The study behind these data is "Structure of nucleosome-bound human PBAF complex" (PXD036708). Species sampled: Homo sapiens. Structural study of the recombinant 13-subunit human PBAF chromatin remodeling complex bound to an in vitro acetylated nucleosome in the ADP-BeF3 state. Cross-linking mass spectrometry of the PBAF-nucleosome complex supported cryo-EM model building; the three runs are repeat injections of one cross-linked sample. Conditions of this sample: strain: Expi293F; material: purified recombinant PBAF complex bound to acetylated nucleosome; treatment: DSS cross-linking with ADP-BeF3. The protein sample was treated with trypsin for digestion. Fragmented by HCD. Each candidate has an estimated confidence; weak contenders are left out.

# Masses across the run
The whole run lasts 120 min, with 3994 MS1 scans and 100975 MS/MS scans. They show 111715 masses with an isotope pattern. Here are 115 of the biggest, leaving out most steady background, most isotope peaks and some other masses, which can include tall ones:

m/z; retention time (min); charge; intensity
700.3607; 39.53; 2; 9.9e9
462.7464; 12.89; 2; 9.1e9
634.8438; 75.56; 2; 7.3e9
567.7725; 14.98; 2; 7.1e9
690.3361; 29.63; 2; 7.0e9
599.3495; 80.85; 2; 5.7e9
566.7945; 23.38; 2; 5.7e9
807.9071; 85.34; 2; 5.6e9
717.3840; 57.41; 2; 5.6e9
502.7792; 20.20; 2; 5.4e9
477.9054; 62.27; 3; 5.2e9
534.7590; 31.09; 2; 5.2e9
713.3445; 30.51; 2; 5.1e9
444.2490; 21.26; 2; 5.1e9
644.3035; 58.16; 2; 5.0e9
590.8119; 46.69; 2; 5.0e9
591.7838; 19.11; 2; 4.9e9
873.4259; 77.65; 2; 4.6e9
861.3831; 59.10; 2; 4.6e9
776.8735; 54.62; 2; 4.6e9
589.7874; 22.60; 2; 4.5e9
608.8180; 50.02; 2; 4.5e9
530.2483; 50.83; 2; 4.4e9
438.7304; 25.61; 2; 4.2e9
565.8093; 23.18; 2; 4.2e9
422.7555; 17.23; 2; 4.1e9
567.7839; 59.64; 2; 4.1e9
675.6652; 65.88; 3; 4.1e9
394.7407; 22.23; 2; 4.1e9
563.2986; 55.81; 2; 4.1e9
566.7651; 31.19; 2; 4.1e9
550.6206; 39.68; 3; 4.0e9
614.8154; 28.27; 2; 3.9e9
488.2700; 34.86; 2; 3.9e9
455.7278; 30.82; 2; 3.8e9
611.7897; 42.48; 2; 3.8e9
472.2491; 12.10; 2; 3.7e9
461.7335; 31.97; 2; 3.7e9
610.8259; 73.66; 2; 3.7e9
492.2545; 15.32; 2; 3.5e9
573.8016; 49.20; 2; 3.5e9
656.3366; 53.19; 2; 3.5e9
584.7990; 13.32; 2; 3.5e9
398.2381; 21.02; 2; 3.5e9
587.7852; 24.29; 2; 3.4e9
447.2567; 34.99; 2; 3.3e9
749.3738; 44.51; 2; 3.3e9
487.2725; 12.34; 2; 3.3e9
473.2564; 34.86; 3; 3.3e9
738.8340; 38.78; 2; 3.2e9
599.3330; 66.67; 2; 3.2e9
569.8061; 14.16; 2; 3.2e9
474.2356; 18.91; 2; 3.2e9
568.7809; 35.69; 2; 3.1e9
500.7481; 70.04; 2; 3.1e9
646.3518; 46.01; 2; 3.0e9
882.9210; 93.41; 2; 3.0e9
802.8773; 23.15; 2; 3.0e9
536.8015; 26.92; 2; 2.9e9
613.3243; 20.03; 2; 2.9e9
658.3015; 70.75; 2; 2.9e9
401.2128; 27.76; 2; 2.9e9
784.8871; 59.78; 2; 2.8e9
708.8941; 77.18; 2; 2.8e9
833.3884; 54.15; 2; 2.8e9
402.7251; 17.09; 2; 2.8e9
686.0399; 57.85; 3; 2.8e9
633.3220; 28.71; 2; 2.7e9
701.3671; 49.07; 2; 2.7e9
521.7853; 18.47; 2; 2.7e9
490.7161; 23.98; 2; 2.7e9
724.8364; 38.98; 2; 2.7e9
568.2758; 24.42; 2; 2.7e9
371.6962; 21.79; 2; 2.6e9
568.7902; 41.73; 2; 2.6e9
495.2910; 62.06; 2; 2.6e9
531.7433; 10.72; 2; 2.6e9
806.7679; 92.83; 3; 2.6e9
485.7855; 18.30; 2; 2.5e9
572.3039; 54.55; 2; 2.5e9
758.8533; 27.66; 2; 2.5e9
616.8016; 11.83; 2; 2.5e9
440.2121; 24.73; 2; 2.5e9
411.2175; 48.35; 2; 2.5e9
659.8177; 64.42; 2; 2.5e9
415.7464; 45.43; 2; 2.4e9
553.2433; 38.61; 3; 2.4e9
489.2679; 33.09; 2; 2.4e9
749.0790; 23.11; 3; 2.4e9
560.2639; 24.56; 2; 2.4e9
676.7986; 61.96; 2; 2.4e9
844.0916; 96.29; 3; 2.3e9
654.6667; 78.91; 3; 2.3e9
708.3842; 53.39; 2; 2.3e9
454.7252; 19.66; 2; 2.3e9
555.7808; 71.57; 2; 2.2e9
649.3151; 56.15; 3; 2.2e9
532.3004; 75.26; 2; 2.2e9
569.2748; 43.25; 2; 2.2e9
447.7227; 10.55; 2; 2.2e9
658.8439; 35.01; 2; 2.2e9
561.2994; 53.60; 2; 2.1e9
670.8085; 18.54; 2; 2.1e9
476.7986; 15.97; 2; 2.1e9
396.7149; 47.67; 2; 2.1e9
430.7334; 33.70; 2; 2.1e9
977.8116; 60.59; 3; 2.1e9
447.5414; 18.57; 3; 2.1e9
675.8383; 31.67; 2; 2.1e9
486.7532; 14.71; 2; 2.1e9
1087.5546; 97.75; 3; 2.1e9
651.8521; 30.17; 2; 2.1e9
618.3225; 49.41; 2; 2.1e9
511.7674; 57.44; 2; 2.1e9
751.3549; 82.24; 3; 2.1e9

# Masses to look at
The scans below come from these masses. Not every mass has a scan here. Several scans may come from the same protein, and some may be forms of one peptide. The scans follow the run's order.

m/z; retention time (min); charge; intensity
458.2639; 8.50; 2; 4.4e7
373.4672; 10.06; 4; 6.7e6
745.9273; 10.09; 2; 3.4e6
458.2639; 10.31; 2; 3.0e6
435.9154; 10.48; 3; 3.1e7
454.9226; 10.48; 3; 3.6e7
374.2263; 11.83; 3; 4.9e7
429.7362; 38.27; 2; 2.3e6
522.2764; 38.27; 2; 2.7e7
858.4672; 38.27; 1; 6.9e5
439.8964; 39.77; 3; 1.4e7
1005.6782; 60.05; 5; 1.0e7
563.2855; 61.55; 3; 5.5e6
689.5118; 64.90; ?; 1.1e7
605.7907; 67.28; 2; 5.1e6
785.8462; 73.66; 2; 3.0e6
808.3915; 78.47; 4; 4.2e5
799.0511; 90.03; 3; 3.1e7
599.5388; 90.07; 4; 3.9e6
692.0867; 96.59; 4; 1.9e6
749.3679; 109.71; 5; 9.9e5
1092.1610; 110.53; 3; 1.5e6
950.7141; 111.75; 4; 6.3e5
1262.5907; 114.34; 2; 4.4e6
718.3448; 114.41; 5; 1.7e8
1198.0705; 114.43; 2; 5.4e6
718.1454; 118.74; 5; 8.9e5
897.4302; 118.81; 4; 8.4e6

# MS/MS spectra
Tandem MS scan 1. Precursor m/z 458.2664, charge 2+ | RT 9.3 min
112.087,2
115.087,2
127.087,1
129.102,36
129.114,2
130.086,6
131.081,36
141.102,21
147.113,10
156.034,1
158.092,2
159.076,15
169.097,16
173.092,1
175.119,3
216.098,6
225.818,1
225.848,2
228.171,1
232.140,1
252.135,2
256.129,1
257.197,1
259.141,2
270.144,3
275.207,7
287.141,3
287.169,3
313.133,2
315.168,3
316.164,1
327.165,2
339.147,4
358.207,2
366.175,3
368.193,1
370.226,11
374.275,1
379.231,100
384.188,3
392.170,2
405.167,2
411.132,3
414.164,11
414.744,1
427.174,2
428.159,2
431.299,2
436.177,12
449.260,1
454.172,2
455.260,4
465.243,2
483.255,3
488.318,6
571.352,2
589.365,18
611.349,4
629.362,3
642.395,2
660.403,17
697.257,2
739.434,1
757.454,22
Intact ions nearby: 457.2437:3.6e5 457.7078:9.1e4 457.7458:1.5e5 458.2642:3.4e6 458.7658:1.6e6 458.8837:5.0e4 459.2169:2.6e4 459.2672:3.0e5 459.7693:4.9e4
Best candidate: SAPATGGVKK
ID confidence: 99%
Protein: Histone H3.1 (H3C1, P68431) (or a close relative)
Assigned peaks:
- 147.113: y1 +K
- 275.207: y2 +K
- 374.275: y3 +V
- 431.299: y4 +G
- 488.318: y5 +G
- 589.365: y6 +T
- 660.403: y7 +A
- 757.454: y8 +P
- 379.231: y8++
- 159.076: b2 +SA
- 256.129: b3 +P
- 327.165: b4 +A
- 129.102: y1-H2O
- 130.086: y1-NH3
- 257.197: y2-H2O
- 571.352: y6-H2O
- 642.395: y7-H2O
- 370.226: y8-H2O++
- 131.081: a2
- 449.260: precursor-H2O++
- 141.102: AP-CO internal
- 169.097: AP internal
- 173.092: AT internal
- 216.098: TGG internal
- 228.171: VK internal
- 252.135: PAT-H2O internal
- 270.144: PAT internal
- 315.168: TGGV internal
- 384.188: PATGG internal
- 483.255: PATGGV internal

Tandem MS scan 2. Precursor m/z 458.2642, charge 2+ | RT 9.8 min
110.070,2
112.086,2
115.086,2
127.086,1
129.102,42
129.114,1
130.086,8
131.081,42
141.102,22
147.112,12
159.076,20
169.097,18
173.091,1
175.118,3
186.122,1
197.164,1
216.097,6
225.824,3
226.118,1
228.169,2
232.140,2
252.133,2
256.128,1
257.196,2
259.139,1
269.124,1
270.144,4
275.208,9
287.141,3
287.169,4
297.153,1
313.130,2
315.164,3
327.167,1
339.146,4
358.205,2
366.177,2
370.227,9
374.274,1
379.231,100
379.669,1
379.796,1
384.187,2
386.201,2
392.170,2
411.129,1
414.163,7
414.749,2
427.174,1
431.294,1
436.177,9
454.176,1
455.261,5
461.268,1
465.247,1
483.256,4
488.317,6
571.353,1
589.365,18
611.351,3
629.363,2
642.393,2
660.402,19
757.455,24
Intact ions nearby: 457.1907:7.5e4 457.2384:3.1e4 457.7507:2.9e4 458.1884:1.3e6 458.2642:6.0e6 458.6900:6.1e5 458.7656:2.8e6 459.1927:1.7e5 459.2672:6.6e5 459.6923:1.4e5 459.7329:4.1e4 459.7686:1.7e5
The same precursor as scan 1. Shared peaks include scan 1's y2, y3, y4, y5, y6, y7, y8 and y8++.
Best candidate: SAPATGGVKK
ID confidence: 99%
Protein: Histone H3.1 (H3C1, P68431) (or a close relative)
Assigned peaks:
- 147.112: y1 +K
- 275.208: y2 +K
- 374.274: y3 +V
- 431.294: y4 +G
- 488.317: y5 +G
- 589.365: y6 +T
- 660.402: y7 +A
- 757.455: y8 +P
- 379.231: y8++
- 414.749: y9++ +A
- 159.076: b2 +SA
- 256.128: b3 +P
- 327.167: b4 +A
- 129.102: y1-H2O
- 130.086: y1-NH3
- 257.196: y2-H2O
- 571.353: y6-H2O
- 642.393: y7-H2O
- 370.227: y8-H2O++
- 131.081: a2
- 141.102: AP-CO internal
- 169.097: AP internal
- 173.091: AT internal
- 216.097: TGG internal
- 228.169: VK internal
- 252.133: PAT-H2O internal
- 270.144: PAT internal
- 315.164: TGGV internal
- 384.187: PATGG internal
- 483.256: PATGGV internal

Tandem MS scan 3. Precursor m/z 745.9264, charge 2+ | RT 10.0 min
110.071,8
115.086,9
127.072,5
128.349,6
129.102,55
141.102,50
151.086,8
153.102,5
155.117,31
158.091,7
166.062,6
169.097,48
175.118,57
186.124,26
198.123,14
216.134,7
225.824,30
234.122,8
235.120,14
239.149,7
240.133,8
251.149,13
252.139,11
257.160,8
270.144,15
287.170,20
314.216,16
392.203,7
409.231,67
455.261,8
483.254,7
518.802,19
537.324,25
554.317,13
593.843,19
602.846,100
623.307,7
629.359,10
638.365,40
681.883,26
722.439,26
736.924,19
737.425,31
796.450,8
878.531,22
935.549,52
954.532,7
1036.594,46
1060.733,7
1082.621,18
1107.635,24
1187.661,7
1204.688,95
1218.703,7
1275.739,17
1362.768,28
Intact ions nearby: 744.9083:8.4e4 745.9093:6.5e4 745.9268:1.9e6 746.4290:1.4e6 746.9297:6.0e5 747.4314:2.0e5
Best candidate: KSAPATGGVK[Carbamidomethyl]KPHR
ID confidence: 90%
Protein: Histone H3.1 (H3C1, P68431) (or a close relative)
Assigned peaks:
- 175.118: y1 +R
- 409.231: y3 +PH
- 537.324: y4 +K
- 722.439: y5 +K[Carbamidomethyl]
- 878.531: y7 +GV
- 935.549: y8 +G
- 1036.594: y9 +T
- 518.802: y9++
- 1107.635: y10 +A
- 554.317: y10++
- 1204.688: y11 +P
- 602.846: y11++
- 638.365: y12++ +A
- 681.883: y13++ +S
- 216.134: b2 +KS
- 287.170: b3 +A
- 455.261: b5 +PA
- 954.532: b10
- 1082.621: b11 +K
- 158.091: y1-NH3
- 392.203: y3-NH3
- 1187.661: y11-NH3
- 593.843: y11-H2O++
- 629.359: y12-H2O++
- 198.123: b2-H2O
- 270.144: b3-NH3
- 736.924: precursor-H2O++
- 141.102: AP-CO internal
- 169.097: AP internal
- 235.120: PH internal
- 240.133: APA internal
- 314.216: K[Carbamidomethyl]K internal
- 483.254: PATGGV internal
- 110.071: imm. H
- 737.425: precursor-H2O++ isotope

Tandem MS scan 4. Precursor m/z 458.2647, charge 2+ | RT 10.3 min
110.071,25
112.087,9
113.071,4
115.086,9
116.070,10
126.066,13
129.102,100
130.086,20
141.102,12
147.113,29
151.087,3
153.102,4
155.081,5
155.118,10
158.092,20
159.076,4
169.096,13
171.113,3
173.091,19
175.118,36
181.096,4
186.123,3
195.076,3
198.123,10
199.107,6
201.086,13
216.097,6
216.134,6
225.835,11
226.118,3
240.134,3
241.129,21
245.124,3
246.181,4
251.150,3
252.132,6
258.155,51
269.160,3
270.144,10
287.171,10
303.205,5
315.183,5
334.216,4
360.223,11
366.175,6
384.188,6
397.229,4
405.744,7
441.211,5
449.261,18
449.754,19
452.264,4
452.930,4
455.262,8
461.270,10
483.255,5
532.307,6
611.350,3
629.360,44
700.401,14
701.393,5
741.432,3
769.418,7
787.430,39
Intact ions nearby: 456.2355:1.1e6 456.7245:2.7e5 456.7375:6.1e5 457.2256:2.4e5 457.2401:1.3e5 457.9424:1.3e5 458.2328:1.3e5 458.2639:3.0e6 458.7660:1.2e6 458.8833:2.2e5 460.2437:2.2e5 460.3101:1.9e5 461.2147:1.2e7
Compared with scan 3, the neutral mass is about 575.32 Da lighter. Shared peaks include that scan's b2, b3 and b5. Shifted by that mass: that scan's y5 to 147.113 (y1 here), y7 to 303.205 (y3 here), y8 to 360.223 (y4 here), y9 to 461.270 (y5 here), y10 to 532.307 (y6 here).
Best candidate: KSAPATGGVK
ID confidence: 99%
Protein: Histone H3.1 (H3C1, P68431) (or a close relative)
Assigned peaks:
- 147.113: y1 +K
- 246.181: y2 +V
- 303.205: y3 +G
- 360.223: y4 +G
- 461.270: y5 +T
- 532.307: y6 +A
- 629.360: y7 +P
- 315.183: y7++
- 700.401: y8 +A
- 787.430: y9 +S
- 216.134: b2 +KS
- 287.171: b3 +A
- 455.262: b5 +PA
- 769.418: b9
- 129.102: y1-H2O
- 130.086: y1-NH3
- 611.350: y7-H2O
- 198.123: b2-H2O
- 199.107: b2-NH3
- 269.160: b3-H2O
- 270.144: b3-NH3
- 449.261: precursor-H2O++
- 449.754: precursor-NH3++
- 216.097: TGG internal
- 240.134: APA internal
- 384.188: PATGG internal
- 483.255: PATGGV internal

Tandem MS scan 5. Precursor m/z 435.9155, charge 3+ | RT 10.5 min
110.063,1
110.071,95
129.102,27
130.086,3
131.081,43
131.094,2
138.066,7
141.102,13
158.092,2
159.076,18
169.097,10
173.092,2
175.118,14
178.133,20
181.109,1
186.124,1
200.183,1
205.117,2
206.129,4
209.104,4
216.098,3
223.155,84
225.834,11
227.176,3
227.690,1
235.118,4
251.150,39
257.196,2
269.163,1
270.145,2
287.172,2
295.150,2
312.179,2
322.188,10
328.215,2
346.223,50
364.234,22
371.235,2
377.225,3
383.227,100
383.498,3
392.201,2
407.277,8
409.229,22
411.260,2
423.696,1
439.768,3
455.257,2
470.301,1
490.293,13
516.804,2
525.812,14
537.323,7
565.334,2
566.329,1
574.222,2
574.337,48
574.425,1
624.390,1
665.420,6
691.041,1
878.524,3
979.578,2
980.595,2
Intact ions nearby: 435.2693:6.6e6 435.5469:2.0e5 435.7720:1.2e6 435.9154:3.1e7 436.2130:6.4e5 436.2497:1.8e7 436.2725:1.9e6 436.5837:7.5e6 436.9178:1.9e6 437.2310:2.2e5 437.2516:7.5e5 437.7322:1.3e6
Against scan 3, the neutral mass is about 185.11 Da lighter. The peaks in common include scan 3's y1, y3 and y4.
Best candidate: SAPATGGVKKPHR
ID confidence: 99%
Protein: Histone H3.1 (H3C1, P68431) (or a close relative)
Assigned peaks:
- 175.118: y1 +R
- 312.179: y2 +H
- 409.229: y3 +P
- 205.117: y3++
- 537.323: y4 +K
- 269.163: y4++
- 665.420: y5 +K
- 411.260: y7++ +GV
- 878.524: y8 +G
- 439.768: y8++
- 979.578: y9 +T
- 490.293: y9++
- 525.812: y10++ +A
- 574.337: y11++ +P
- 383.227: y11+++
- 159.076: b2 +SA
- 158.092: y1-NH3
- 295.150: y2-NH3
- 392.201: y3-NH3
- 516.804: y10-H2O++
- 565.334: y11-H2O++
- 131.081: a2
- 216.098: TGG internal
- 270.145: PAT internal
- 110.071: imm. H

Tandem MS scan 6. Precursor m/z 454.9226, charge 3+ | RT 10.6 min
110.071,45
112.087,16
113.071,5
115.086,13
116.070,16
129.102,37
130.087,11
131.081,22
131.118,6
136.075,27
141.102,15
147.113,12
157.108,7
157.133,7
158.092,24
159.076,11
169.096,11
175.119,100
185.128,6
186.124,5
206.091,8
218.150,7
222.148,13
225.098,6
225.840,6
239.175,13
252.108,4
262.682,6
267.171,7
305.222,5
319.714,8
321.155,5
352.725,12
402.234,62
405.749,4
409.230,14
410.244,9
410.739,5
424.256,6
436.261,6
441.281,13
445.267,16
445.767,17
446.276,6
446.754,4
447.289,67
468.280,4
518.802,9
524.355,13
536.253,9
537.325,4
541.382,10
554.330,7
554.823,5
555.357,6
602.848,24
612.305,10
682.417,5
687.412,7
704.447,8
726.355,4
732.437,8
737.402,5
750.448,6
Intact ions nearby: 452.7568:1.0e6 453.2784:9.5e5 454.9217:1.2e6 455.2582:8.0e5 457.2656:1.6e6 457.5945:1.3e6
Against scan 5, this peptide measures about 57.02 Da heavier. Recurring here: that scan's b2, y1, y3 and y4. Shifted by that mass, divided by the ion's charge: scan 5's y8++ to 468.280, y9++ to 518.802, y11++ to 602.848, y11+++ to 402.234.
Best candidate: SAPATGGVK[Carbamidomethyl]KPHR
ID confidence: 65%
Protein: Histone H3.1 (H3C1, P68431) (or a close relative), if the peptide is right
Assigned peaks:
- 175.119: y1 +R
- 409.230: y3 +PH
- 537.325: y4 +K
- 468.280: y8++
- 518.802: y9++ +T
- 602.848: y11++ +PA
- 402.234: y11+++
- 159.076: b2 +SA
- 157.108: y1-H2O
- 158.092: y1-NH3
- 131.081: a2
- 110.071: imm. H
- 112.087: imm. R-NH3

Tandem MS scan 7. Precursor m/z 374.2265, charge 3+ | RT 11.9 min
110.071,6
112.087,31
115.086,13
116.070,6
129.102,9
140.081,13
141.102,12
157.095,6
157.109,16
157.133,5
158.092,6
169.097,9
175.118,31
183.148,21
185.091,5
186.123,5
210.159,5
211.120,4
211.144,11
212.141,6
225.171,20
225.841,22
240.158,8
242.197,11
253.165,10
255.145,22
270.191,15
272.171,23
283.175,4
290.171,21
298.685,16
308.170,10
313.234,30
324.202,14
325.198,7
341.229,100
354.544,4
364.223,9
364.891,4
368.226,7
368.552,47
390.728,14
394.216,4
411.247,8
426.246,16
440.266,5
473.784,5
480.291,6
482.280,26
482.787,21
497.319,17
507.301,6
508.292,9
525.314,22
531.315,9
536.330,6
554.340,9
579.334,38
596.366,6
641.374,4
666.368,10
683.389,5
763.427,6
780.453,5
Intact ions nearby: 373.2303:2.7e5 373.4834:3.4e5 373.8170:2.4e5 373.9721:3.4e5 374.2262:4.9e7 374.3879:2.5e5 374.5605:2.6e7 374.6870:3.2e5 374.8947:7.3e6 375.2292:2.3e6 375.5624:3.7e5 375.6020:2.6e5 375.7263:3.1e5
Best candidate: RLAPSPARPR
ID confidence: 99%
Protein: Insulin receptor substrate 4 (IRS4, O14654)
Assigned peaks:
- 175.118: y1 +R
- 272.171: y2 +P
- 596.366: y5 +PAR
- 298.685: y5++
- 683.389: y6 +S
- 780.453: y7 +P
- 390.728: y7++
- 426.246: y8++ +A
- 482.787: y9++ +L
- 270.191: b2 +RL
- 341.229: b3 +A
- 525.314: b5 +PS
- 473.784: b9++
- 157.109: y1-H2O
- 158.092: y1-NH3
- 255.145: y2-NH3
- 411.247: y3-NH3
- 482.280: y4-NH3
- 579.334: y5-NH3
- 290.171: y5-NH3++
- 666.368: y6-NH3
- 763.427: y7-NH3
- 253.165: b2-NH3
- 324.202: b3-NH3
- 507.301: b5-H2O
- 508.292: b5-NH3
- 242.197: a2
- 313.234: a3
- 497.319: a5
- 368.226: precursor-H2O+++
- 368.552: precursor-NH3+++
- 141.102: AP-CO internal
- 169.097: AP internal
- 185.091: PS internal
- 325.198: PAR internal
- 112.087: imm. R-NH3

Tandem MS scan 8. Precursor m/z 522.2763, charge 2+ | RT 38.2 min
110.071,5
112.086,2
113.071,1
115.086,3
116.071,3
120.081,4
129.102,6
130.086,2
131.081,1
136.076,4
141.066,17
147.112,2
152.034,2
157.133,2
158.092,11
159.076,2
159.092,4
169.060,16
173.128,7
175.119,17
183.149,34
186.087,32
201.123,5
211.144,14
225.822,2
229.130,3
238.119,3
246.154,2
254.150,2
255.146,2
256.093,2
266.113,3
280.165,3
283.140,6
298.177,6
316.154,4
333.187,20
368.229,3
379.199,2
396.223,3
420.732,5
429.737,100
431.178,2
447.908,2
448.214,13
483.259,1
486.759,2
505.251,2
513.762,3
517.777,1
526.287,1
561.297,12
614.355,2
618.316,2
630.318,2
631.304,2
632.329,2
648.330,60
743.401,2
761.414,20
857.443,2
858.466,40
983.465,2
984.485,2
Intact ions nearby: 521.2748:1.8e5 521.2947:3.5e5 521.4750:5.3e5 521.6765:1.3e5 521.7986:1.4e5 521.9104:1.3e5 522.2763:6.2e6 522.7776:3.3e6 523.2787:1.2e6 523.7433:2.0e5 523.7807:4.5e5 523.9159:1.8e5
Best candidate: ANPLSLDSAR
ID confidence: 99%
Protein: Insulin receptor substrate 4 (IRS4, O14654)
Assigned peaks:
- 175.119: y1 +R
- 246.154: y2 +A
- 333.187: y3 +S
- 448.214: y4 +D
- 561.297: y5 +L
- 648.330: y6 +S
- 761.414: y7 +L
- 858.466: y8 +P
- 429.737: y8++
- 486.759: y9++ +N
- 186.087: b2 +AN
- 283.140: b3 +P
- 396.223: b4 +L
- 483.259: b5 +S
- 229.130: y2-NH3
- 630.318: y6-H2O
- 631.304: y6-NH3
- 316.154: y6-NH3++
- 743.401: y7-H2O
- 420.732: y8-H2O++
- 169.060: b2-NH3
- 266.113: b3-NH3
- 379.199: b4-NH3
- 158.092: a2
- 255.146: a3
- 368.229: a4
- 513.762: precursor-NH3++
- 131.081: SA-CO internal
- 141.066: SA-H2O internal
- 159.076: SA internal
- 173.128: LS-CO internal
- 183.149: PL-CO internal
- 201.123: LS internal
- 211.144: PL internal
- 280.165: PLS-H2O internal
- 298.177: PLS internal
- 526.287: PLSLD internal
- 112.086: imm. R-NH3

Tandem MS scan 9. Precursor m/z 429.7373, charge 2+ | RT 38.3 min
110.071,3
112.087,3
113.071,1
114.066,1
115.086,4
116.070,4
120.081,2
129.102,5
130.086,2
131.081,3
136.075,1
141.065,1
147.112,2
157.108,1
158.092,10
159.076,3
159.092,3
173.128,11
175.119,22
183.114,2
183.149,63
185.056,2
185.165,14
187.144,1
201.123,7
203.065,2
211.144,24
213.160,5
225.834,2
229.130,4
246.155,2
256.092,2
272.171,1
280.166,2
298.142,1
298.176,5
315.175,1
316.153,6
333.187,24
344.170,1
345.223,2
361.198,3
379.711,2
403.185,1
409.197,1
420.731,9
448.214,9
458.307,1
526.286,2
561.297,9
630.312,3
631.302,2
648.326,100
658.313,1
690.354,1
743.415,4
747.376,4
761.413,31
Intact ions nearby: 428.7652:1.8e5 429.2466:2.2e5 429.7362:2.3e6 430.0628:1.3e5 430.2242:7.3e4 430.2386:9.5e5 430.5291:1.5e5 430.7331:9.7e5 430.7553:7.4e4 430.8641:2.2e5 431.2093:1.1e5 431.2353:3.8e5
Compared with scan 8, the neutral mass is about 185.08 Da lighter. The two peak together, so the shorter may have broken off the longer in the ion source. Recurring here: that scan's y1, y2, y3, y4, y5, y6 and y7. Shifted by that mass: that scan's b4 to 211.144 (b2 here), b5 to 298.176 (b3 here).
Best candidate: PLSLDSAR
ID confidence: 99%
Protein: Insulin receptor substrate 4 (IRS4, O14654)
Assigned peaks:
- 175.119: y1 +R
- 246.155: y2 +A
- 333.187: y3 +S
- 448.214: y4 +D
- 561.297: y5 +L
- 648.326: y6 +S
- 761.413: y7 +L
- 211.144: b2 +PL
- 298.176: b3 +S
- 526.286: b5 +LD
- 157.108: y1-H2O
- 158.092: y1-NH3
- 229.130: y2-NH3
- 315.175: y3-H2O
- 631.302: y6-NH3
- 316.153: y6-NH3++
- 280.166: b3-H2O
- 183.149: a2
- 420.731: precursor-H2O++
- 131.081: SA-CO internal
- 141.065: SA-H2O internal
- 159.076: SA internal
- 173.128: LS-CO internal
- 183.114: LS-H2O internal
- 185.056: DS-H2O internal
- 201.123: LS internal
- 203.065: DS internal
- 112.087: imm. R-NH3

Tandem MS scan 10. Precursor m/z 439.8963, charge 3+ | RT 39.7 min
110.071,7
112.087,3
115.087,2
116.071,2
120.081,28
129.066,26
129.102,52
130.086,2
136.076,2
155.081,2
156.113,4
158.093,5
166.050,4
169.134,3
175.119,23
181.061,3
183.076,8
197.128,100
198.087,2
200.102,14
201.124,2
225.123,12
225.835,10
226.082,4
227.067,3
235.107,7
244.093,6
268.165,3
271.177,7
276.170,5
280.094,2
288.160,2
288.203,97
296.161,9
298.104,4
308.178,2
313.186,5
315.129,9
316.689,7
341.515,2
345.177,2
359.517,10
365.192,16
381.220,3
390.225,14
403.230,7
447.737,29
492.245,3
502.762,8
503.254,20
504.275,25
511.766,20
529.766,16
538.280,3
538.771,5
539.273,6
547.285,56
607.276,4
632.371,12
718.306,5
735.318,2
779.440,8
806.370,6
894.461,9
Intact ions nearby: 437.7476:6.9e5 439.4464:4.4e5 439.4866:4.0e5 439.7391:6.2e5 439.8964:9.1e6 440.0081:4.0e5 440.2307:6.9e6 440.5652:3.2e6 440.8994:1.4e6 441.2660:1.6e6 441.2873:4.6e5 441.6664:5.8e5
Best candidate: [Glu->pyro-Glu]-EIAQDFKTDLR
ID confidence: 75%
Protein: Histone H3.1 (H3C1, P68431) (or a close relative), if the peptide is right
Assigned peaks:
- 175.119: y1 +R
- 288.203: y2 +L
- 403.230: y3 +D
- 504.275: y4 +T
- 632.371: y5 +K
- 316.689: y5++
- 779.440: y6 +F
- 390.225: y6++
- 894.461: y7 +D
- 447.737: y7++
- 511.766: y8++ +Q
- 341.515: y8+++
- 547.285: y9++ +A
- 365.192: y9+++
- 225.123: b2 +[Glu->pyro-Glu]-EI
- 296.161: b3 +A
- 158.093: y1-NH3
- 271.177: y2-NH3
- 308.178: y5-NH3++
- 381.220: y6-H2O++
- 502.762: y8-H2O++
- 503.254: y8-NH3++
- 538.280: y9-H2O++
- 538.771: y9-NH3++
- 197.128: a2
- 268.165: a3
- 200.102: AQ internal
- 244.093: QD internal
- 276.170: FK internal
- 313.186: IAQ internal
- 315.129: AQD internal
- 345.177: KTD internal
- 492.245: DFKT internal
- 112.087: imm. R-NH3
- 120.081: imm. F
- 539.273: y9-NH3++ isotope

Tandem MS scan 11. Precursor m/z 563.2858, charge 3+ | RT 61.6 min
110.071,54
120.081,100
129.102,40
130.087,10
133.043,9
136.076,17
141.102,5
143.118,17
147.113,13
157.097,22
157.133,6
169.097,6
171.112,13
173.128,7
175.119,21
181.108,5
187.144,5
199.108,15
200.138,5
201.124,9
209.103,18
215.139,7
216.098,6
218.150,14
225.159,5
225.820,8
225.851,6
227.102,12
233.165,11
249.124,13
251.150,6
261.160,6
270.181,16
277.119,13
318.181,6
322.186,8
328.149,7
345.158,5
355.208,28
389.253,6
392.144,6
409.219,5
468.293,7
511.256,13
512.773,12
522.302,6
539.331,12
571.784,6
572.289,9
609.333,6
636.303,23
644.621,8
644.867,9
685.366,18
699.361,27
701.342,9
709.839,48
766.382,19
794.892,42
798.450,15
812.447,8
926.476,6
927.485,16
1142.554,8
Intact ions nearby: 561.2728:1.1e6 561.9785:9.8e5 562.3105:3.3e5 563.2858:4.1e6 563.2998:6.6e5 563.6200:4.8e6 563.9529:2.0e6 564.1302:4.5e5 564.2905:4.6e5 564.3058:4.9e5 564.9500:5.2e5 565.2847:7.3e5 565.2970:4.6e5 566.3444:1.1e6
Best candidate: VGLFEDTNLC[Carbamidomethyl]AIHAK
ID confidence: 99%
Protein: Histone H3.1 (H3C1, P68431) (or a close relative)
Assigned peaks:
- 147.113: y1 +K
- 218.150: y2 +A
- 355.208: y3 +H
- 468.293: y4 +I
- 539.331: y5 +A
- 699.361: y6 +C[Carbamidomethyl]
- 812.447: y7 +L
- 1142.554: y10 +DTN
- 571.784: y10++
- 636.303: y11++ +E
- 709.839: y12++ +F
- 766.382: y13++ +L
- 511.256: y13+++
- 794.892: y14++ +G
- 157.097: b2 +VG
- 270.181: b3 +L
- 130.087: y1-NH3
- 200.138: y2-H2O
- 201.124: y2-NH3
- 522.302: y5-NH3
- 129.102: a2
- 143.118: GL-CO internal
- 171.112: GL internal
- 181.108: HA-CO internal
- 209.103: HA internal
- 216.098: TN internal
- 233.165: LF-CO internal
- 249.124: FE-CO internal
- 251.150: IH internal
- 261.160: LF internal
- 277.119: FE internal
- 318.181: GLF internal
- 322.186: AIH internal
- 345.158: LC[Carbamidomethyl]A internal
- 392.144: FED internal
- 110.071: imm. H
- 120.081: imm. F
- 133.043: imm. C(cam)

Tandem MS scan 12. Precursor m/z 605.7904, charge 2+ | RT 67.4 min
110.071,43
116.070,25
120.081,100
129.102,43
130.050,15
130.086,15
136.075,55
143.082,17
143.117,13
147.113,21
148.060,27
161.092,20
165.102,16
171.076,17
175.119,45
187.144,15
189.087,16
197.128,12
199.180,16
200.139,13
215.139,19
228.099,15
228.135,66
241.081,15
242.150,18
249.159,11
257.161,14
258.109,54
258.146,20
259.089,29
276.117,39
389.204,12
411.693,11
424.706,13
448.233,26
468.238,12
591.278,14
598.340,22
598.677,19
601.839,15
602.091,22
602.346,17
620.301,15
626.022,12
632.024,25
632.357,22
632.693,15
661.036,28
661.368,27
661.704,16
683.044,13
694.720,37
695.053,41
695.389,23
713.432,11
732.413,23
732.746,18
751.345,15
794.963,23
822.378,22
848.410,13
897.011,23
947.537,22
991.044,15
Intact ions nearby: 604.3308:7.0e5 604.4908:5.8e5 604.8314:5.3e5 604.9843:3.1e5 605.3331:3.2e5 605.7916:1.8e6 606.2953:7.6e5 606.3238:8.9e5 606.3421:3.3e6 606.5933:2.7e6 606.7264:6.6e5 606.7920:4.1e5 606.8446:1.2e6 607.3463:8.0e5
Best candidate: FQSSAVMALQE
ID confidence: 99%
Protein: Histone H3.1 (H3C1, P68431) (or a close relative)
Assigned peaks:
- 148.060: y1 +E
- 276.117: y2 +Q
- 389.204: y3 +L
- 591.278: y5 +MA
- 848.410: y8 +SAV
- 620.301: b6
- 751.345: b7 +M
- 822.378: b8 +A
- 130.050: y1-H2O
- 258.109: y2-H2O
- 259.089: y2-NH3
- 258.146: SAV internal
- 120.081: imm. F

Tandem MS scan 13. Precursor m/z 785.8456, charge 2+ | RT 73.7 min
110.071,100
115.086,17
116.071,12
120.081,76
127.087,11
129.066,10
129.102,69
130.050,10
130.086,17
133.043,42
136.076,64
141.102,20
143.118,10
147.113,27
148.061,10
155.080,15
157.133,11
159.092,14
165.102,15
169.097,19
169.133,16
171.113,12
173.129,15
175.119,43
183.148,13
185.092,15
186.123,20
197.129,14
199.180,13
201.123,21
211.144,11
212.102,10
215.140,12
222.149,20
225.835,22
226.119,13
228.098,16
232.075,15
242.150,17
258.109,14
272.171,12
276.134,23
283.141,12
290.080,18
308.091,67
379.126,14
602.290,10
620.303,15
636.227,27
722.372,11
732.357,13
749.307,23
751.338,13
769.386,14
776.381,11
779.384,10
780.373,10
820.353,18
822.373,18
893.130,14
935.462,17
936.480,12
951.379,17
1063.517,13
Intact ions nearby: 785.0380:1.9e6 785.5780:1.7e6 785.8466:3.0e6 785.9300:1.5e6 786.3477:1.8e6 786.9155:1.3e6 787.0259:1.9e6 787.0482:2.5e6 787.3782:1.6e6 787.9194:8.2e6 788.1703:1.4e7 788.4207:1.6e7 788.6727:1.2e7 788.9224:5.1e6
Against scan 12, this peptide measures about 360.11 Da heavier. The peaks in common include that scan's b6, b7, b8 and y1. Moved by the same mass: scan 12's y2 to 636.227 (y5 here), y3 to 749.307 (y6 here), y5 to 951.379 (y8 here).
Best candidate: FQSSAVMALQEAC[Carbamidomethyl]E
ID confidence: 99%
Protein: Histone H3.1 (H3C1, P68431) (or a close relative)
Assigned peaks:
- 148.061: y1 +E
- 308.091: y2 +C[Carbamidomethyl]
- 379.126: y3 +A
- 636.227: y5 +QE
- 749.307: y6 +L
- 820.353: y7 +A
- 951.379: y8 +M
- 276.134: b2 +FQ
- 620.303: b6
- 751.338: b7 +M
- 822.373: b8 +A
- 935.462: b9 +L
- 1063.517: b10 +Q
- 130.050: y1-H2O
- 290.080: y2-H2O
- 602.290: b6-H2O
- 120.081: imm. F
- 133.043: imm. C(cam)

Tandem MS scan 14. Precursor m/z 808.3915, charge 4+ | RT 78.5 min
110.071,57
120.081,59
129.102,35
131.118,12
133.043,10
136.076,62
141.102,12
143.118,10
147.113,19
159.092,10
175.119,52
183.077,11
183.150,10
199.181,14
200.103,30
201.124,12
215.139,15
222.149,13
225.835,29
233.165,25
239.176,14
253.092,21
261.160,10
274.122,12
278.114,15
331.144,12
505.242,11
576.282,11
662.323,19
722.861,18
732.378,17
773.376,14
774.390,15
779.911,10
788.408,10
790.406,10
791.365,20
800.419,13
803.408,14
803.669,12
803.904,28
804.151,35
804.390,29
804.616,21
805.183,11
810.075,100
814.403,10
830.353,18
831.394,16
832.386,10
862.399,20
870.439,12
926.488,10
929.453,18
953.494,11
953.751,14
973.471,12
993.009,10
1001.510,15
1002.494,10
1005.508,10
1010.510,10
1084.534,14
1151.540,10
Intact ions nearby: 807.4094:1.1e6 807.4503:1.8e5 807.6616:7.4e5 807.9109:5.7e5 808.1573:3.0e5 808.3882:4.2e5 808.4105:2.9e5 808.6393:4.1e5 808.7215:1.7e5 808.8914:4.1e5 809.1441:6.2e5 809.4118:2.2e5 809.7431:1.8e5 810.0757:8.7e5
Best candidate: DHLGDNRTELPLTLYLC[Carbamidomethyl]AGTQAESAQSNR
ID confidence: 90%
Protein: Glutamate-rich WD repeat-containing protein 1 (GRWD1, Q9BQ67)
Assigned peaks:
- 175.119: y1 +R
- 662.323: y6
- 791.365: y7 +E
- 862.399: y8 +A
- 253.092: b2 +DH
- 1151.540: b10
- 788.408: b14++
- 926.488: b16++ +YL
- 722.861: b13-H2O++
- 110.071: imm. H
- 133.043: imm. C(cam)
- 136.076: imm. Y

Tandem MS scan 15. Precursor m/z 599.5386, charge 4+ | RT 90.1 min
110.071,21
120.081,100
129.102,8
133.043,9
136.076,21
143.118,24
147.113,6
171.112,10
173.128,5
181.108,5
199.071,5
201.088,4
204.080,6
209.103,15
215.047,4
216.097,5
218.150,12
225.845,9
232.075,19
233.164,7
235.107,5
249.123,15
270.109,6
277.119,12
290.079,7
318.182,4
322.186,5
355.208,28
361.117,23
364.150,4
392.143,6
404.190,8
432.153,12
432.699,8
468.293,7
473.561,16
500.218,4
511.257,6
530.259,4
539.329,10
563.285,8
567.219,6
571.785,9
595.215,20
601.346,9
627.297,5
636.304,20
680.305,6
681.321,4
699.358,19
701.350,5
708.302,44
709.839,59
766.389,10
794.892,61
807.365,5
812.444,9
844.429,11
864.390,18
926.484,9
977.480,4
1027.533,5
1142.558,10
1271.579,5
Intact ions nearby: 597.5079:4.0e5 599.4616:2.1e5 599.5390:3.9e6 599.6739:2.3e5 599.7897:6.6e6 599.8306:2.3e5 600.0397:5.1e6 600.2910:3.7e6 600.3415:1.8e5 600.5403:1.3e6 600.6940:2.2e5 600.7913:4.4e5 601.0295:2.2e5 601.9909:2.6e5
Compared with scan 11, this peptide measures about 707.29 Da heavier. The peaks in common include scan 11's y7, y10, y10++, y11++, y12++, y13++, y13+++ and y14++. Shifted by that mass: that scan's b2 to 864.390 (b8 here), b3 to 977.480 (b9 here).
Best candidate: AC[Carbamidomethyl]EAYLVGLFEDTNLC[Carbamidomethyl]AIHAK
ID confidence: 99%
Protein: Histone H3.1 (H3C1, P68431)
Assigned peaks:
- 147.113: y1 +K
- 218.150: y2 +A
- 355.208: y3 +H
- 468.293: y4 +I
- 539.329: y5 +A
- 699.358: y6 +C[Carbamidomethyl]
- 812.444: y7 +L
- 926.484: y8 +N
- 1027.533: y9 +T
- 1142.558: y10 +D
- 571.785: y10++
- 636.304: y11++ +E
- 709.839: y12++ +F
- 473.561: y12+++
- 766.389: y13++ +L
- 511.257: y13+++
- 794.892: y14++ +G
- 530.259: y14+++
- 844.429: y15++ +V
- 563.285: y15+++
- 232.075: b2 +AC[Carbamidomethyl]
- 361.117: b3 +E
- 432.153: b4 +A
- 595.215: b5 +Y
- 708.302: b6 +L
- 807.365: b7 +V
- 864.390: b8 +G
- 977.480: b9 +L
- 129.102: y1-H2O
- 627.297: y11-H2O++
- 204.080: a2
- 567.219: a5
- 680.305: a6
- 143.118: GL-CO internal
- 171.112: GL internal
- 181.108: HA-CO internal
- 201.088: EA internal
- 209.103: HA internal
- 216.097: TN internal
- 235.107: AY internal
- 249.123: FE-CO internal
- 277.119: FE internal
- 290.079: C[Carbamidomethyl]E internal
- 318.182: GLF internal
- 322.186: AIH internal
- 364.150: EAY internal
- 392.143: FED internal
- 110.071: imm. H
- 120.081: imm. F
- 133.043: imm. C(cam)
- 136.076: imm. Y

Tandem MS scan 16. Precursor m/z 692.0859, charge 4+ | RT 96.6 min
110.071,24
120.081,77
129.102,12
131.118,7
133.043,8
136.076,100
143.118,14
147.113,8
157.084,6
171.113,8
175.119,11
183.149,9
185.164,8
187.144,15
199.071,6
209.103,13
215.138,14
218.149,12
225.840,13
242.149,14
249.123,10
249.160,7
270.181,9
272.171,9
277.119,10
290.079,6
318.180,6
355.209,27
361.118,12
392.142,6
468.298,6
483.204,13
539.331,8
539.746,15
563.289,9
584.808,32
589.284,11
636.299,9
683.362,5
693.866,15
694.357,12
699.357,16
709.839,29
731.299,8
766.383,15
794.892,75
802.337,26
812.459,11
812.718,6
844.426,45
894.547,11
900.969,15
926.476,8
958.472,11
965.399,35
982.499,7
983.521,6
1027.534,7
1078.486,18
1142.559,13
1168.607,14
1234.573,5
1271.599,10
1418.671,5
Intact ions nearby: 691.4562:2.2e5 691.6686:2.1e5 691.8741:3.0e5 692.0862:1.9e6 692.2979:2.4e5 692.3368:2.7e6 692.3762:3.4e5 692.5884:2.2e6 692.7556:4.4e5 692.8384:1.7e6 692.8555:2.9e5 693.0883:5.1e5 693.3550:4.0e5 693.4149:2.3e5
Compared with scan 15, the neutral mass is about 370.19 Da heavier. Recurring here: scan 15's y9, y10, y11++, y12++, y13++, y14++, y15++ and y15+++. Moved by the same mass: that scan's b3 to 731.299 (b6 here), b4 to 802.337 (b7 here), b5 to 965.399 (b8 here), b6 to 1078.486 (b9 here), b8 to 1234.573 (b11 here).
Best candidate: LQEAC[Carbamidomethyl]EAYLVGLFEDTNLC[Carbamidomethyl]AIHAK
ID confidence: 99%
Protein: Histone H3.1 (H3C1, P68431)
Assigned peaks:
- 147.113: y1 +K
- 218.149: y2 +A
- 355.209: y3 +H
- 468.298: y4 +I
- 539.331: y5 +A
- 699.357: y6 +C[Carbamidomethyl]
- 926.476: y8 +NL
- 1027.534: y9 +T
- 1142.559: y10 +D
- 1271.599: y11 +E
- 636.299: y11++
- 1418.671: y12 +F
- 709.839: y12++
- 766.383: y13++ +L
- 794.892: y14++ +G
- 844.426: y15++ +V
- 563.289: y15+++
- 900.969: y16++ +L
- 982.499: y17++ +Y
- 242.149: b2 +LQ
- 731.299: b6
- 802.337: b7 +A
- 965.399: b8 +Y
- 1078.486: b9 +L
- 1234.573: b11 +VG
- 129.102: y1-H2O
- 143.118: GL-CO internal
- 171.113: GL internal
- 209.103: HA internal
- 249.123: FE-CO internal
- 270.181: LVG internal
- 277.119: FE internal
- 290.079: C[Carbamidomethyl]E internal
- 318.180: GLF internal
- 361.118: EAC[Carbamidomethyl] internal
- 392.142: FED internal
- 110.071: imm. H
- 120.081: imm. F
- 133.043: imm. C(cam)
- 136.076: imm. Y

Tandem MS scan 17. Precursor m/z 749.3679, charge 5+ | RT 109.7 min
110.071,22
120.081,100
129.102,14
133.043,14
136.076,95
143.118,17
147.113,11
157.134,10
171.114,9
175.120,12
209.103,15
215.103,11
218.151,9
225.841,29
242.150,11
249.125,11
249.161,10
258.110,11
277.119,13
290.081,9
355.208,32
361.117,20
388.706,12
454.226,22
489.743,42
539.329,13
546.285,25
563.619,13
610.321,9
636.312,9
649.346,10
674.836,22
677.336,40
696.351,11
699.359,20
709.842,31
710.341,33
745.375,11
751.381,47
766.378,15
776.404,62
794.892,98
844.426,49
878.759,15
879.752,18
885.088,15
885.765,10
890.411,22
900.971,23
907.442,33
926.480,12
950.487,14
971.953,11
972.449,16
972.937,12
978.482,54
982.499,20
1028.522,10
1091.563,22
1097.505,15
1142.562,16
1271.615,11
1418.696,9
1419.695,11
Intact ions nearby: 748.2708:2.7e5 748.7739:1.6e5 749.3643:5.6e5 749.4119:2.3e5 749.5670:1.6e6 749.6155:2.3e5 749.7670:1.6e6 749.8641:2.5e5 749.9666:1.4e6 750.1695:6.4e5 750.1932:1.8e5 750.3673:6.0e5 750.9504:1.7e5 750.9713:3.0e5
Against scan 16, this peptide measures about 977.49 Da heavier. Shared peaks include scan 16's y11, y11++, y12++, y13++, y14++, y15++, y16++ and y17++.
Best candidate: RFQSSAVMALQEAC[Carbamidomethyl]EAYLVGLFEDTNLC[Carbamidomethyl]AIHAK
ID confidence: 99%
Protein: Histone H3.1 (H3C1, P68431)
Assigned peaks:
- 147.113: y1 +K
- 218.151: y2 +A
- 355.208: y3 +H
- 539.329: y5 +AI
- 699.359: y6 +C[Carbamidomethyl]
- 926.480: y8 +NL
- 1142.562: y10 +DT
- 1271.615: y11 +E
- 636.312: y11++
- 709.842: y12++ +F
- 766.378: y13++ +L
- 794.892: y14++ +G
- 844.426: y15++ +V
- 900.971: y16++ +L
- 982.499: y17++ +Y
- 677.336: b6
- 776.404: b7 +V
- 388.706: b7++
- 907.442: b8 +M
- 454.226: b8++
- 978.482: b9 +A
- 489.743: b9++
- 1091.563: b10 +L
- 546.285: b10++
- 610.321: b11++ +Q
- 674.836: b12++ +E
- 1419.695: b13 +A
- 890.411: b16++ +C[Carbamidomethyl]EA
- 971.953: b17++ +Y
- 129.102: y1-H2O
- 649.346: a6
- 950.487: a9
- 143.118: AV-CO internal
- 171.114: AV internal
- 209.103: HA internal
- 242.150: LQ internal
- 249.125: FE-CO internal
- 258.110: QE internal
- 277.119: FE internal
- 290.081: C[Carbamidomethyl]E internal
- 361.117: EAC[Carbamidomethyl] internal
- 110.071: imm. H
- 120.081: imm. F
- 133.043: imm. C(cam)
- 136.076: imm. Y
- 710.341: y12++ isotope
- 972.449: b17++ isotope

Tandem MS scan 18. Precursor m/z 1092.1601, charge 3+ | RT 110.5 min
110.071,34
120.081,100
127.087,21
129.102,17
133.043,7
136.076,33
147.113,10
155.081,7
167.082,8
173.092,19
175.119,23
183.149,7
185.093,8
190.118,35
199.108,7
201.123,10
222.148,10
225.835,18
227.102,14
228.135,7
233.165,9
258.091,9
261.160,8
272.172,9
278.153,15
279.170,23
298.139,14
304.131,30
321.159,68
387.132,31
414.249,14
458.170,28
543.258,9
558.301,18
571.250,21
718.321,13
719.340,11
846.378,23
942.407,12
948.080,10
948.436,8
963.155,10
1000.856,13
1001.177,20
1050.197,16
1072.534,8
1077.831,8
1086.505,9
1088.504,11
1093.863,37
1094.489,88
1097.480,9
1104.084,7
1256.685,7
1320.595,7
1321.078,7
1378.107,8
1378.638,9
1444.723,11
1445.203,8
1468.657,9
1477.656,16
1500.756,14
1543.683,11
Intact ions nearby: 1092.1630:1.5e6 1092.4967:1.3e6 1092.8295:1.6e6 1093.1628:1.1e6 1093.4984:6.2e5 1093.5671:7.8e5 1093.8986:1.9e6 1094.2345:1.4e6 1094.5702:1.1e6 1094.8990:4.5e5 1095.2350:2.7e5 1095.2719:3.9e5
Best candidate: no peptide assigned

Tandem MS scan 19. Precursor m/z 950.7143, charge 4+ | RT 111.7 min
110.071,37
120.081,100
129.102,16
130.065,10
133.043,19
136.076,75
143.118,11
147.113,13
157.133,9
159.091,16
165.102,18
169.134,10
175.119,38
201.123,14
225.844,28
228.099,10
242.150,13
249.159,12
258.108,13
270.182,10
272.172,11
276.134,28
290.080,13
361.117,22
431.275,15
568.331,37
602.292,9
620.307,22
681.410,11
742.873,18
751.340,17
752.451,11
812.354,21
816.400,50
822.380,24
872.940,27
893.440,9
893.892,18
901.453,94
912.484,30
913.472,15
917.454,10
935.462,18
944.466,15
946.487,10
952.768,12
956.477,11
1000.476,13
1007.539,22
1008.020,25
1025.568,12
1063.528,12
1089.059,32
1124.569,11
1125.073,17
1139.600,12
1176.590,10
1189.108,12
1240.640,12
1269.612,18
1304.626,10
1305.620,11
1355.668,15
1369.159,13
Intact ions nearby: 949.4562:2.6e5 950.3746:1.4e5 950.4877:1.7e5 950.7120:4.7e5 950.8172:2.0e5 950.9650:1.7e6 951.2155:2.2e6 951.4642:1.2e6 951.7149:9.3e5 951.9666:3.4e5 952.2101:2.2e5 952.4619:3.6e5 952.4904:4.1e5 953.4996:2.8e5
Best candidate: FQSSAVMALQEAC[Carbamidomethyl]EAYLVGLFEDTNLC[Carbamidomethyl]AIHAK[Carbamidomethyl]R
ID confidence: 35%
Protein: Histone H3.1 (H3C1, P68431), if the peptide is right
Assigned peaks:
- 175.119: y1 +R
- 431.275: y3 +AK[Carbamidomethyl]
- 568.331: y4 +H
- 681.410: y5 +I
- 752.451: y6 +A
- 912.484: y7 +C[Carbamidomethyl]
- 1025.568: y8 +L
- 1139.600: y9 +N
- 1240.640: y10 +T
- 1355.668: y11 +D
- 742.873: y12++ +E
- 816.400: y13++ +F
- 872.940: y14++ +L
- 901.453: y15++ +G
- 1007.539: y17++ +LV
- 1089.059: y18++ +Y
- 1124.569: y19++ +A
- 1189.108: y20++ +E
- 1304.626: y22++ +AC[Carbamidomethyl]
- 1369.159: y23++ +E
- 276.134: b2 +FQ
- 620.307: b6
- 751.340: b7 +M
- 822.380: b8 +A
- 935.462: b9 +L
- 1063.528: b10 +Q
- 602.292: b6-H2O
- 917.454: b9-H2O
- 242.150: LQ internal
- 258.108: QE internal
- 270.182: LVG internal
- 290.080: C[Carbamidomethyl]E internal
- 361.117: EAC[Carbamidomethyl] internal
- 110.071: imm. H
- 120.081: imm. F
- 133.043: imm. C(cam)
- 136.076: imm. Y
- 1125.073: y19++ isotope

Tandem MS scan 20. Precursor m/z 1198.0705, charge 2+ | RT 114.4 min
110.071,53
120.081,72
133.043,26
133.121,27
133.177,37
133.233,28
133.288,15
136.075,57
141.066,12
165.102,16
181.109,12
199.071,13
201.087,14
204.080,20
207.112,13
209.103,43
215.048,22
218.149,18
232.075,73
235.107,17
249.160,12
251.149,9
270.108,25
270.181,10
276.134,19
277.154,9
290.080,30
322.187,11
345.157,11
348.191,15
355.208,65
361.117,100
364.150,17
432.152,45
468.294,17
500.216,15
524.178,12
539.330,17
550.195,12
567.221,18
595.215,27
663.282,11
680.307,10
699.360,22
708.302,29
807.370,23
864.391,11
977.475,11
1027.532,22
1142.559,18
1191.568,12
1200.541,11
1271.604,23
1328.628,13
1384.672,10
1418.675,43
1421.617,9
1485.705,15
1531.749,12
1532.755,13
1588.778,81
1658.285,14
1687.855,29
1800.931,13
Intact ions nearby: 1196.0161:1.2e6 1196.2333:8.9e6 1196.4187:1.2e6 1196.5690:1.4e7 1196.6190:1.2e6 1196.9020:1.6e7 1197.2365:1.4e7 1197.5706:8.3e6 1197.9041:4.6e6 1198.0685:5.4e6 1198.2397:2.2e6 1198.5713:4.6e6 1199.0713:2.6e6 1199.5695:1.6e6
Same neutral mass as scan 15, in a different charge state, but 24 min later. Shared peaks include that scan's b9, y2, y3, y4, y5, y6, y9 and y10.
Best candidate: AC[Carbamidomethyl]EAYLVGLFEDTNLC[Carbamidomethyl]AIHAK
ID confidence: 99%
Protein: Histone H3.1 (H3C1, P68431)
Assigned peaks:
- 218.149: y2 +AK
- 355.208: y3 +H
- 468.294: y4 +I
- 539.330: y5 +A
- 699.360: y6 +C[Carbamidomethyl]
- 1027.532: y9 +TNL
- 1142.559: y10 +D
- 1271.604: y11 +E
- 1418.675: y12 +F
- 1531.749: y13 +L
- 1588.778: y14 +G
- 1687.855: y15 +V
- 1800.931: y16 +L
- 232.075: b2 +AC[Carbamidomethyl]
- 361.117: b3 +E
- 432.152: b4 +A
- 595.215: b5 +Y
- 708.302: b6 +L
- 807.370: b7 +V
- 864.391: b8 +G
- 977.475: b9 +L
- 204.080: a2
- 567.221: a5
- 680.307: a6
- 181.109: HA-CO internal
- 201.087: EA internal
- 207.112: AY-CO internal
- 209.103: HA internal
- 235.107: AY internal
- 249.160: YL-CO internal
- 251.149: IH internal
- 270.181: LVG internal
- 277.154: YL internal
- 290.080: C[Carbamidomethyl]E internal
- 322.187: AIH internal
- 345.157: LC[Carbamidomethyl]A internal
- 348.191: AYL internal
- 364.150: EAY internal
- 524.178: C[Carbamidomethyl]EAY internal
- 110.071: imm. H
- 120.081: imm. F
- 133.043: imm. C(cam)
- 136.075: imm. Y
- 1532.755: y13 isotope

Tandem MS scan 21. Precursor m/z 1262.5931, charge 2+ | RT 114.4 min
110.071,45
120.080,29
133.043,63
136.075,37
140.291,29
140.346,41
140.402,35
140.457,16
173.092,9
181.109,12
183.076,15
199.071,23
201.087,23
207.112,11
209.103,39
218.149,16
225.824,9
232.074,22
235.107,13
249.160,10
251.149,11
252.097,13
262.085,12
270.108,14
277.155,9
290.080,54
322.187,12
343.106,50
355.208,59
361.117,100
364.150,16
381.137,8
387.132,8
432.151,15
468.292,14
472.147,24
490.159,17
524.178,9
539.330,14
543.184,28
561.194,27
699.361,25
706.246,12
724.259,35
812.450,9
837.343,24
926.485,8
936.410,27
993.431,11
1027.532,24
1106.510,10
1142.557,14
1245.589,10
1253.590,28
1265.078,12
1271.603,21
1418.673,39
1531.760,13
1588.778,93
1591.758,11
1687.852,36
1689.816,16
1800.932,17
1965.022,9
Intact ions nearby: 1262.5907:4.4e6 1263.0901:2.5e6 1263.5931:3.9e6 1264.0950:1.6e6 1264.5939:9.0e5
Against scan 20, this peptide measures about 129.05 Da heavier. Shared peaks include scan 20's y9, y10, y11, y12, y13, y14, y15 and y16. Shifted by that mass: scan 20's b2 to 361.117 (b3 here), b3 to 490.159 (b4 here), b4 to 561.194 (b5 here), b5 to 724.259 (b6 here), b6 to 837.343 (b7 here).
Best candidate: EAC[Carbamidomethyl]EAYLVGLFEDTNLC[Carbamidomethyl]AIHAK
ID confidence: 99%
Protein: Histone H3.1 (H3C1, P68431)
Assigned peaks:
- 218.149: y2 +AK
- 355.208: y3 +H
- 468.292: y4 +I
- 539.330: y5 +A
- 699.361: y6 +C[Carbamidomethyl]
- 812.450: y7 +L
- 926.485: y8 +N
- 1027.532: y9 +T
- 1142.557: y10 +D
- 1271.603: y11 +E
- 1418.673: y12 +F
- 1531.760: y13 +L
- 1588.778: y14 +G
- 1687.852: y15 +V
- 1800.932: y16 +L
- 201.087: b2 +EA
- 361.117: b3 +C[Carbamidomethyl]
- 490.159: b4 +E
- 561.194: b5 +A
- 724.259: b6 +Y
- 837.343: b7 +L
- 936.410: b8 +V
- 993.431: b9 +G
- 1106.510: b10 +L
- 1253.590: b11 +F
- 183.076: b2-H2O
- 343.106: b3-H2O
- 472.147: b4-H2O
- 543.184: b5-H2O
- 706.246: b6-H2O
- 173.092: a2
- 181.109: HA-CO internal
- 207.112: AY-CO internal
- 209.103: HA internal
- 232.074: AC[Carbamidomethyl] internal
- 235.107: AY internal
- 249.160: YL-CO internal
- 251.149: IH internal
- 262.085: C[Carbamidomethyl]E-CO internal
- 277.155: YL internal
- 290.080: C[Carbamidomethyl]E internal
- 322.187: AIH internal
- 364.150: EAY internal
- 432.151: AC[Carbamidomethyl]EA internal
- 524.178: C[Carbamidomethyl]EAY internal
- 110.071: imm. H
- 120.080: imm. F
- 133.043: imm. C(cam)
- 136.075: imm. Y

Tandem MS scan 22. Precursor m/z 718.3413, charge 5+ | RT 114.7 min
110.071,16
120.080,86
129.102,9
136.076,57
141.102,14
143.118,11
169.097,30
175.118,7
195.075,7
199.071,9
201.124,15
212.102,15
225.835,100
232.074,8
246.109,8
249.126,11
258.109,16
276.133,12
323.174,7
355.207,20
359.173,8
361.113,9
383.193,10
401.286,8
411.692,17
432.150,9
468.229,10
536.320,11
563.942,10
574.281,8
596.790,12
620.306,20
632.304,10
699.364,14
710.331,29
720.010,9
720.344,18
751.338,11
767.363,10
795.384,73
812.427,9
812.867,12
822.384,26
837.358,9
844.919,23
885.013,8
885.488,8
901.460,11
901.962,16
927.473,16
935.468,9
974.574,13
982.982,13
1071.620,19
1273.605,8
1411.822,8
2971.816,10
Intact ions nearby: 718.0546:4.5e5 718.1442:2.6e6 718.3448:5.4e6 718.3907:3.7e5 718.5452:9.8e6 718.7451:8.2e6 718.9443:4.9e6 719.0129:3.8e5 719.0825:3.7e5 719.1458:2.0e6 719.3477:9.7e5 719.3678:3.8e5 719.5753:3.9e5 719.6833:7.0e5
Against scan 13, this peptide measures about 2016.99 Da heavier. Shared peaks include scan 13's b2, b6, b7, b8 and b9.
Best candidate: FQSSAVMALQEAC[Carbamidomethyl]EAYLVGLFEDTN[Deamidated]LC[Carbamidomethyl]AIHAK
ID confidence: 85%
Protein: Histone H3.1 (H3C1, P68431)
Assigned peaks:
- 355.207: y3 +HAK
- 699.364: y6 +C[Carbamidomethyl]AI
- 927.473: y8 +N[Deamidated]L
- 710.331: y12++
- 795.384: y14++ +GL
- 844.919: y15++ +V
- 901.460: y16++ +L
- 982.982: y17++ +Y
- 276.133: b2 +FQ
- 620.306: b6
- 751.338: b7 +M
- 822.384: b8 +A
- 935.468: b9 +L
- 129.102: y1-H2O
- 201.124: y2-NH3
- 232.074: AC[Carbamidomethyl] internal
- 246.109: SSA internal
- 258.109: QE internal
- 110.071: imm. H
- 120.080: imm. F
- 136.076: imm. Y
- 901.962: y16++ isotope

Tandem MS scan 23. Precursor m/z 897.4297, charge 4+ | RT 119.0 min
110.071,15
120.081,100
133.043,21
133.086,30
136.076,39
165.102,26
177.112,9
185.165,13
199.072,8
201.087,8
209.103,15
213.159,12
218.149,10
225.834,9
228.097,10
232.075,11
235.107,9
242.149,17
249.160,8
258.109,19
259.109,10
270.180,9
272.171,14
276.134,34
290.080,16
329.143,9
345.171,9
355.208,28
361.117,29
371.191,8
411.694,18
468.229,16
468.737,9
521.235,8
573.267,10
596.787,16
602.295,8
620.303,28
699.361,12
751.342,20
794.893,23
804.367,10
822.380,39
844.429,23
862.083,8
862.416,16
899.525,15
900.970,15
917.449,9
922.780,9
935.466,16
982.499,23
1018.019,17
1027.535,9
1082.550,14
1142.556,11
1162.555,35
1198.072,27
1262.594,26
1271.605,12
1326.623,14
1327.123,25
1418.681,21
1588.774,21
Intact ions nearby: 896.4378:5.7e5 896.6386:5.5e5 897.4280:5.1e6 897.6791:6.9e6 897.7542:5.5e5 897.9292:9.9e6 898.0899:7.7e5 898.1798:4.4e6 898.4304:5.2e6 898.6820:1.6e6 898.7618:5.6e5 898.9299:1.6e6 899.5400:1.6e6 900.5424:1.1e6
Against scan 22, this peptide measures about 0.98 Da lighter. Recurring here: that scan's b2, b6, b7, b8, b9, y3 and y6. Shifted by that mass, divided by the ion's charge: that scan's y14++ to 794.893, y15++ to 844.429, y16++ to 900.970, y17++ to 982.499.
Best candidate: FQSSAVMALQEAC[Carbamidomethyl]EAYLVGLFEDTNLC[Carbamidomethyl]AIHAK
ID confidence: 99%
Protein: Histone H3.1 (H3C1, P68431)
Assigned peaks:
- 218.149: y2 +AK
- 355.208: y3 +H
- 699.361: y6 +C[Carbamidomethyl]AI
- 1027.535: y9 +TNL
- 1142.556: y10 +D
- 1271.605: y11 +E
- 1418.681: y12 +F
- 1588.774: y14 +GL
- 794.893: y14++
- 844.429: y15++ +V
- 900.970: y16++ +L
- 982.499: y17++ +Y
- 1018.019: y18++ +A
- 1162.555: y20++ +C[Carbamidomethyl]E
- 1198.072: y21++ +A
- 1262.594: y22++ +E
- 1326.623: y23++ +Q
- 276.134: b2 +FQ
- 521.235: b5 +SSA
- 620.303: b6 +V
- 751.342: b7 +M
- 822.380: b8 +A
- 935.466: b9 +L
- 259.109: b2-NH3
- 602.295: b6-H2O
- 804.367: b8-H2O
- 917.449: b9-H2O
- 185.165: LV-CO internal
- 201.087: EA internal
- 209.103: HA internal
- 213.159: LV internal
- 232.075: AC[Carbamidomethyl] internal
- 235.107: AY internal
- 242.149: LQ internal
- 258.109: QE internal
- 270.180: LVG internal
- 290.080: C[Carbamidomethyl]E internal
- 329.143: QEA internal
- 361.117: EAC[Carbamidomethyl] internal
- 371.191: LQE internal
- 110.071: imm. H
- 120.081: imm. F
- 133.043: imm. C(cam)
- 136.076: imm. Y
- 1327.123: y23++ isotope

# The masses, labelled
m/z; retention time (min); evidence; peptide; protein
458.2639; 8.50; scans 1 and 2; SAPATGGVKK; H3C1 (or a close relative)
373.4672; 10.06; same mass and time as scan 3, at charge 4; KSAPATGGVK[Carbamidomethyl]KPHR; H3C1 (or a close relative)
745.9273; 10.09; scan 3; KSAPATGGVK[Carbamidomethyl]KPHR; H3C1 (or a close relative)
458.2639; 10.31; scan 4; KSAPATGGVK; H3C1 (or a close relative)
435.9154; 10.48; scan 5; SAPATGGVKKPHR; H3C1 (or a close relative)
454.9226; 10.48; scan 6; SAPATGGVK[Carbamidomethyl]KPHR (uncertain); H3C1 (or a close relative), if the peptide is right
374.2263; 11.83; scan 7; RLAPSPARPR; IRS4
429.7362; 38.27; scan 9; PLSLDSAR; IRS4
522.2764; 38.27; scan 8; ANPLSLDSAR; IRS4
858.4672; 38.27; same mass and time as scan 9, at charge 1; PLSLDSAR; IRS4
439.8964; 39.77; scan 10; [Glu->pyro-Glu]-EIAQDFKTDLR (uncertain); H3C1 (or a close relative), if the peptide is right
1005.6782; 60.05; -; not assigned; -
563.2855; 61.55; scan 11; VGLFEDTNLC[Carbamidomethyl]AIHAK; H3C1 (or a close relative)
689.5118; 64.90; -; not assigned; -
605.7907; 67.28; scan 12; FQSSAVMALQE; H3C1 (or a close relative)
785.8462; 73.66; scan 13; FQSSAVMALQEAC[Carbamidomethyl]E; H3C1 (or a close relative)
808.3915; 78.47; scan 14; DHLGDNRTELPLTLYLC[Carbamidomethyl]AGTQAESAQSNR; GRWD1
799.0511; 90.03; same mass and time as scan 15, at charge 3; AC[Carbamidomethyl]EAYLVGLFEDTNLC[Carbamidomethyl]AIHAK; H3C1
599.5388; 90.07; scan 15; AC[Carbamidomethyl]EAYLVGLFEDTNLC[Carbamidomethyl]AIHAK; H3C1
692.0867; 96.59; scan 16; LQEAC[Carbamidomethyl]EAYLVGLFEDTNLC[Carbamidomethyl]AIHAK; H3C1
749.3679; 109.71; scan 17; RFQSSAVMALQEAC[Carbamidomethyl]EAYLVGLFEDTNLC[Carbamidomethyl]AIHAK; H3C1
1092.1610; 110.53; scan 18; not assigned; -
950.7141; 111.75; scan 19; FQSSAVMALQEAC[Carbamidomethyl]EAYLVGLFEDTNLC[Carbamidomethyl]AIHAK[Carbamidomethyl]R (only a guess); H3C1, if the peptide is right
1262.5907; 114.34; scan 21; EAC[Carbamidomethyl]EAYLVGLFEDTNLC[Carbamidomethyl]AIHAK; H3C1
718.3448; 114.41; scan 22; FQSSAVMALQEAC[Carbamidomethyl]EAYLVGLFEDTN[Deamidated]LC[Carbamidomethyl]AIHAK; H3C1
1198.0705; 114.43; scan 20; AC[Carbamidomethyl]EAYLVGLFEDTNLC[Carbamidomethyl]AIHAK; H3C1
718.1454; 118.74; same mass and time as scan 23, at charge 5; FQSSAVMALQEAC[Carbamidomethyl]EAYLVGLFEDTNLC[Carbamidomethyl]AIHAK; H3C1
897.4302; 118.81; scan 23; FQSSAVMALQEAC[Carbamidomethyl]EAYLVGLFEDTNLC[Carbamidomethyl]AIHAK; H3C1

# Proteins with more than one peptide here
- Scans 1, 2, 3, 4, 5, 11, 12, 13, 15, 16, 17, 20, 21, 22 and 23: 12 peptides of Histone H3.1 (H3C1, P68431). These scans cover residues 28-41 and 84-116 of its 136 residues. 7 of the peptides could also come from a close relative. Scans 6, 10 and 19 may belong here too.
- Scans 7, 8 and 9: 3 peptides of Insulin receptor substrate 4 (IRS4, O14654). These scans cover residues 435-444 and 985-994 of its 1257 residues.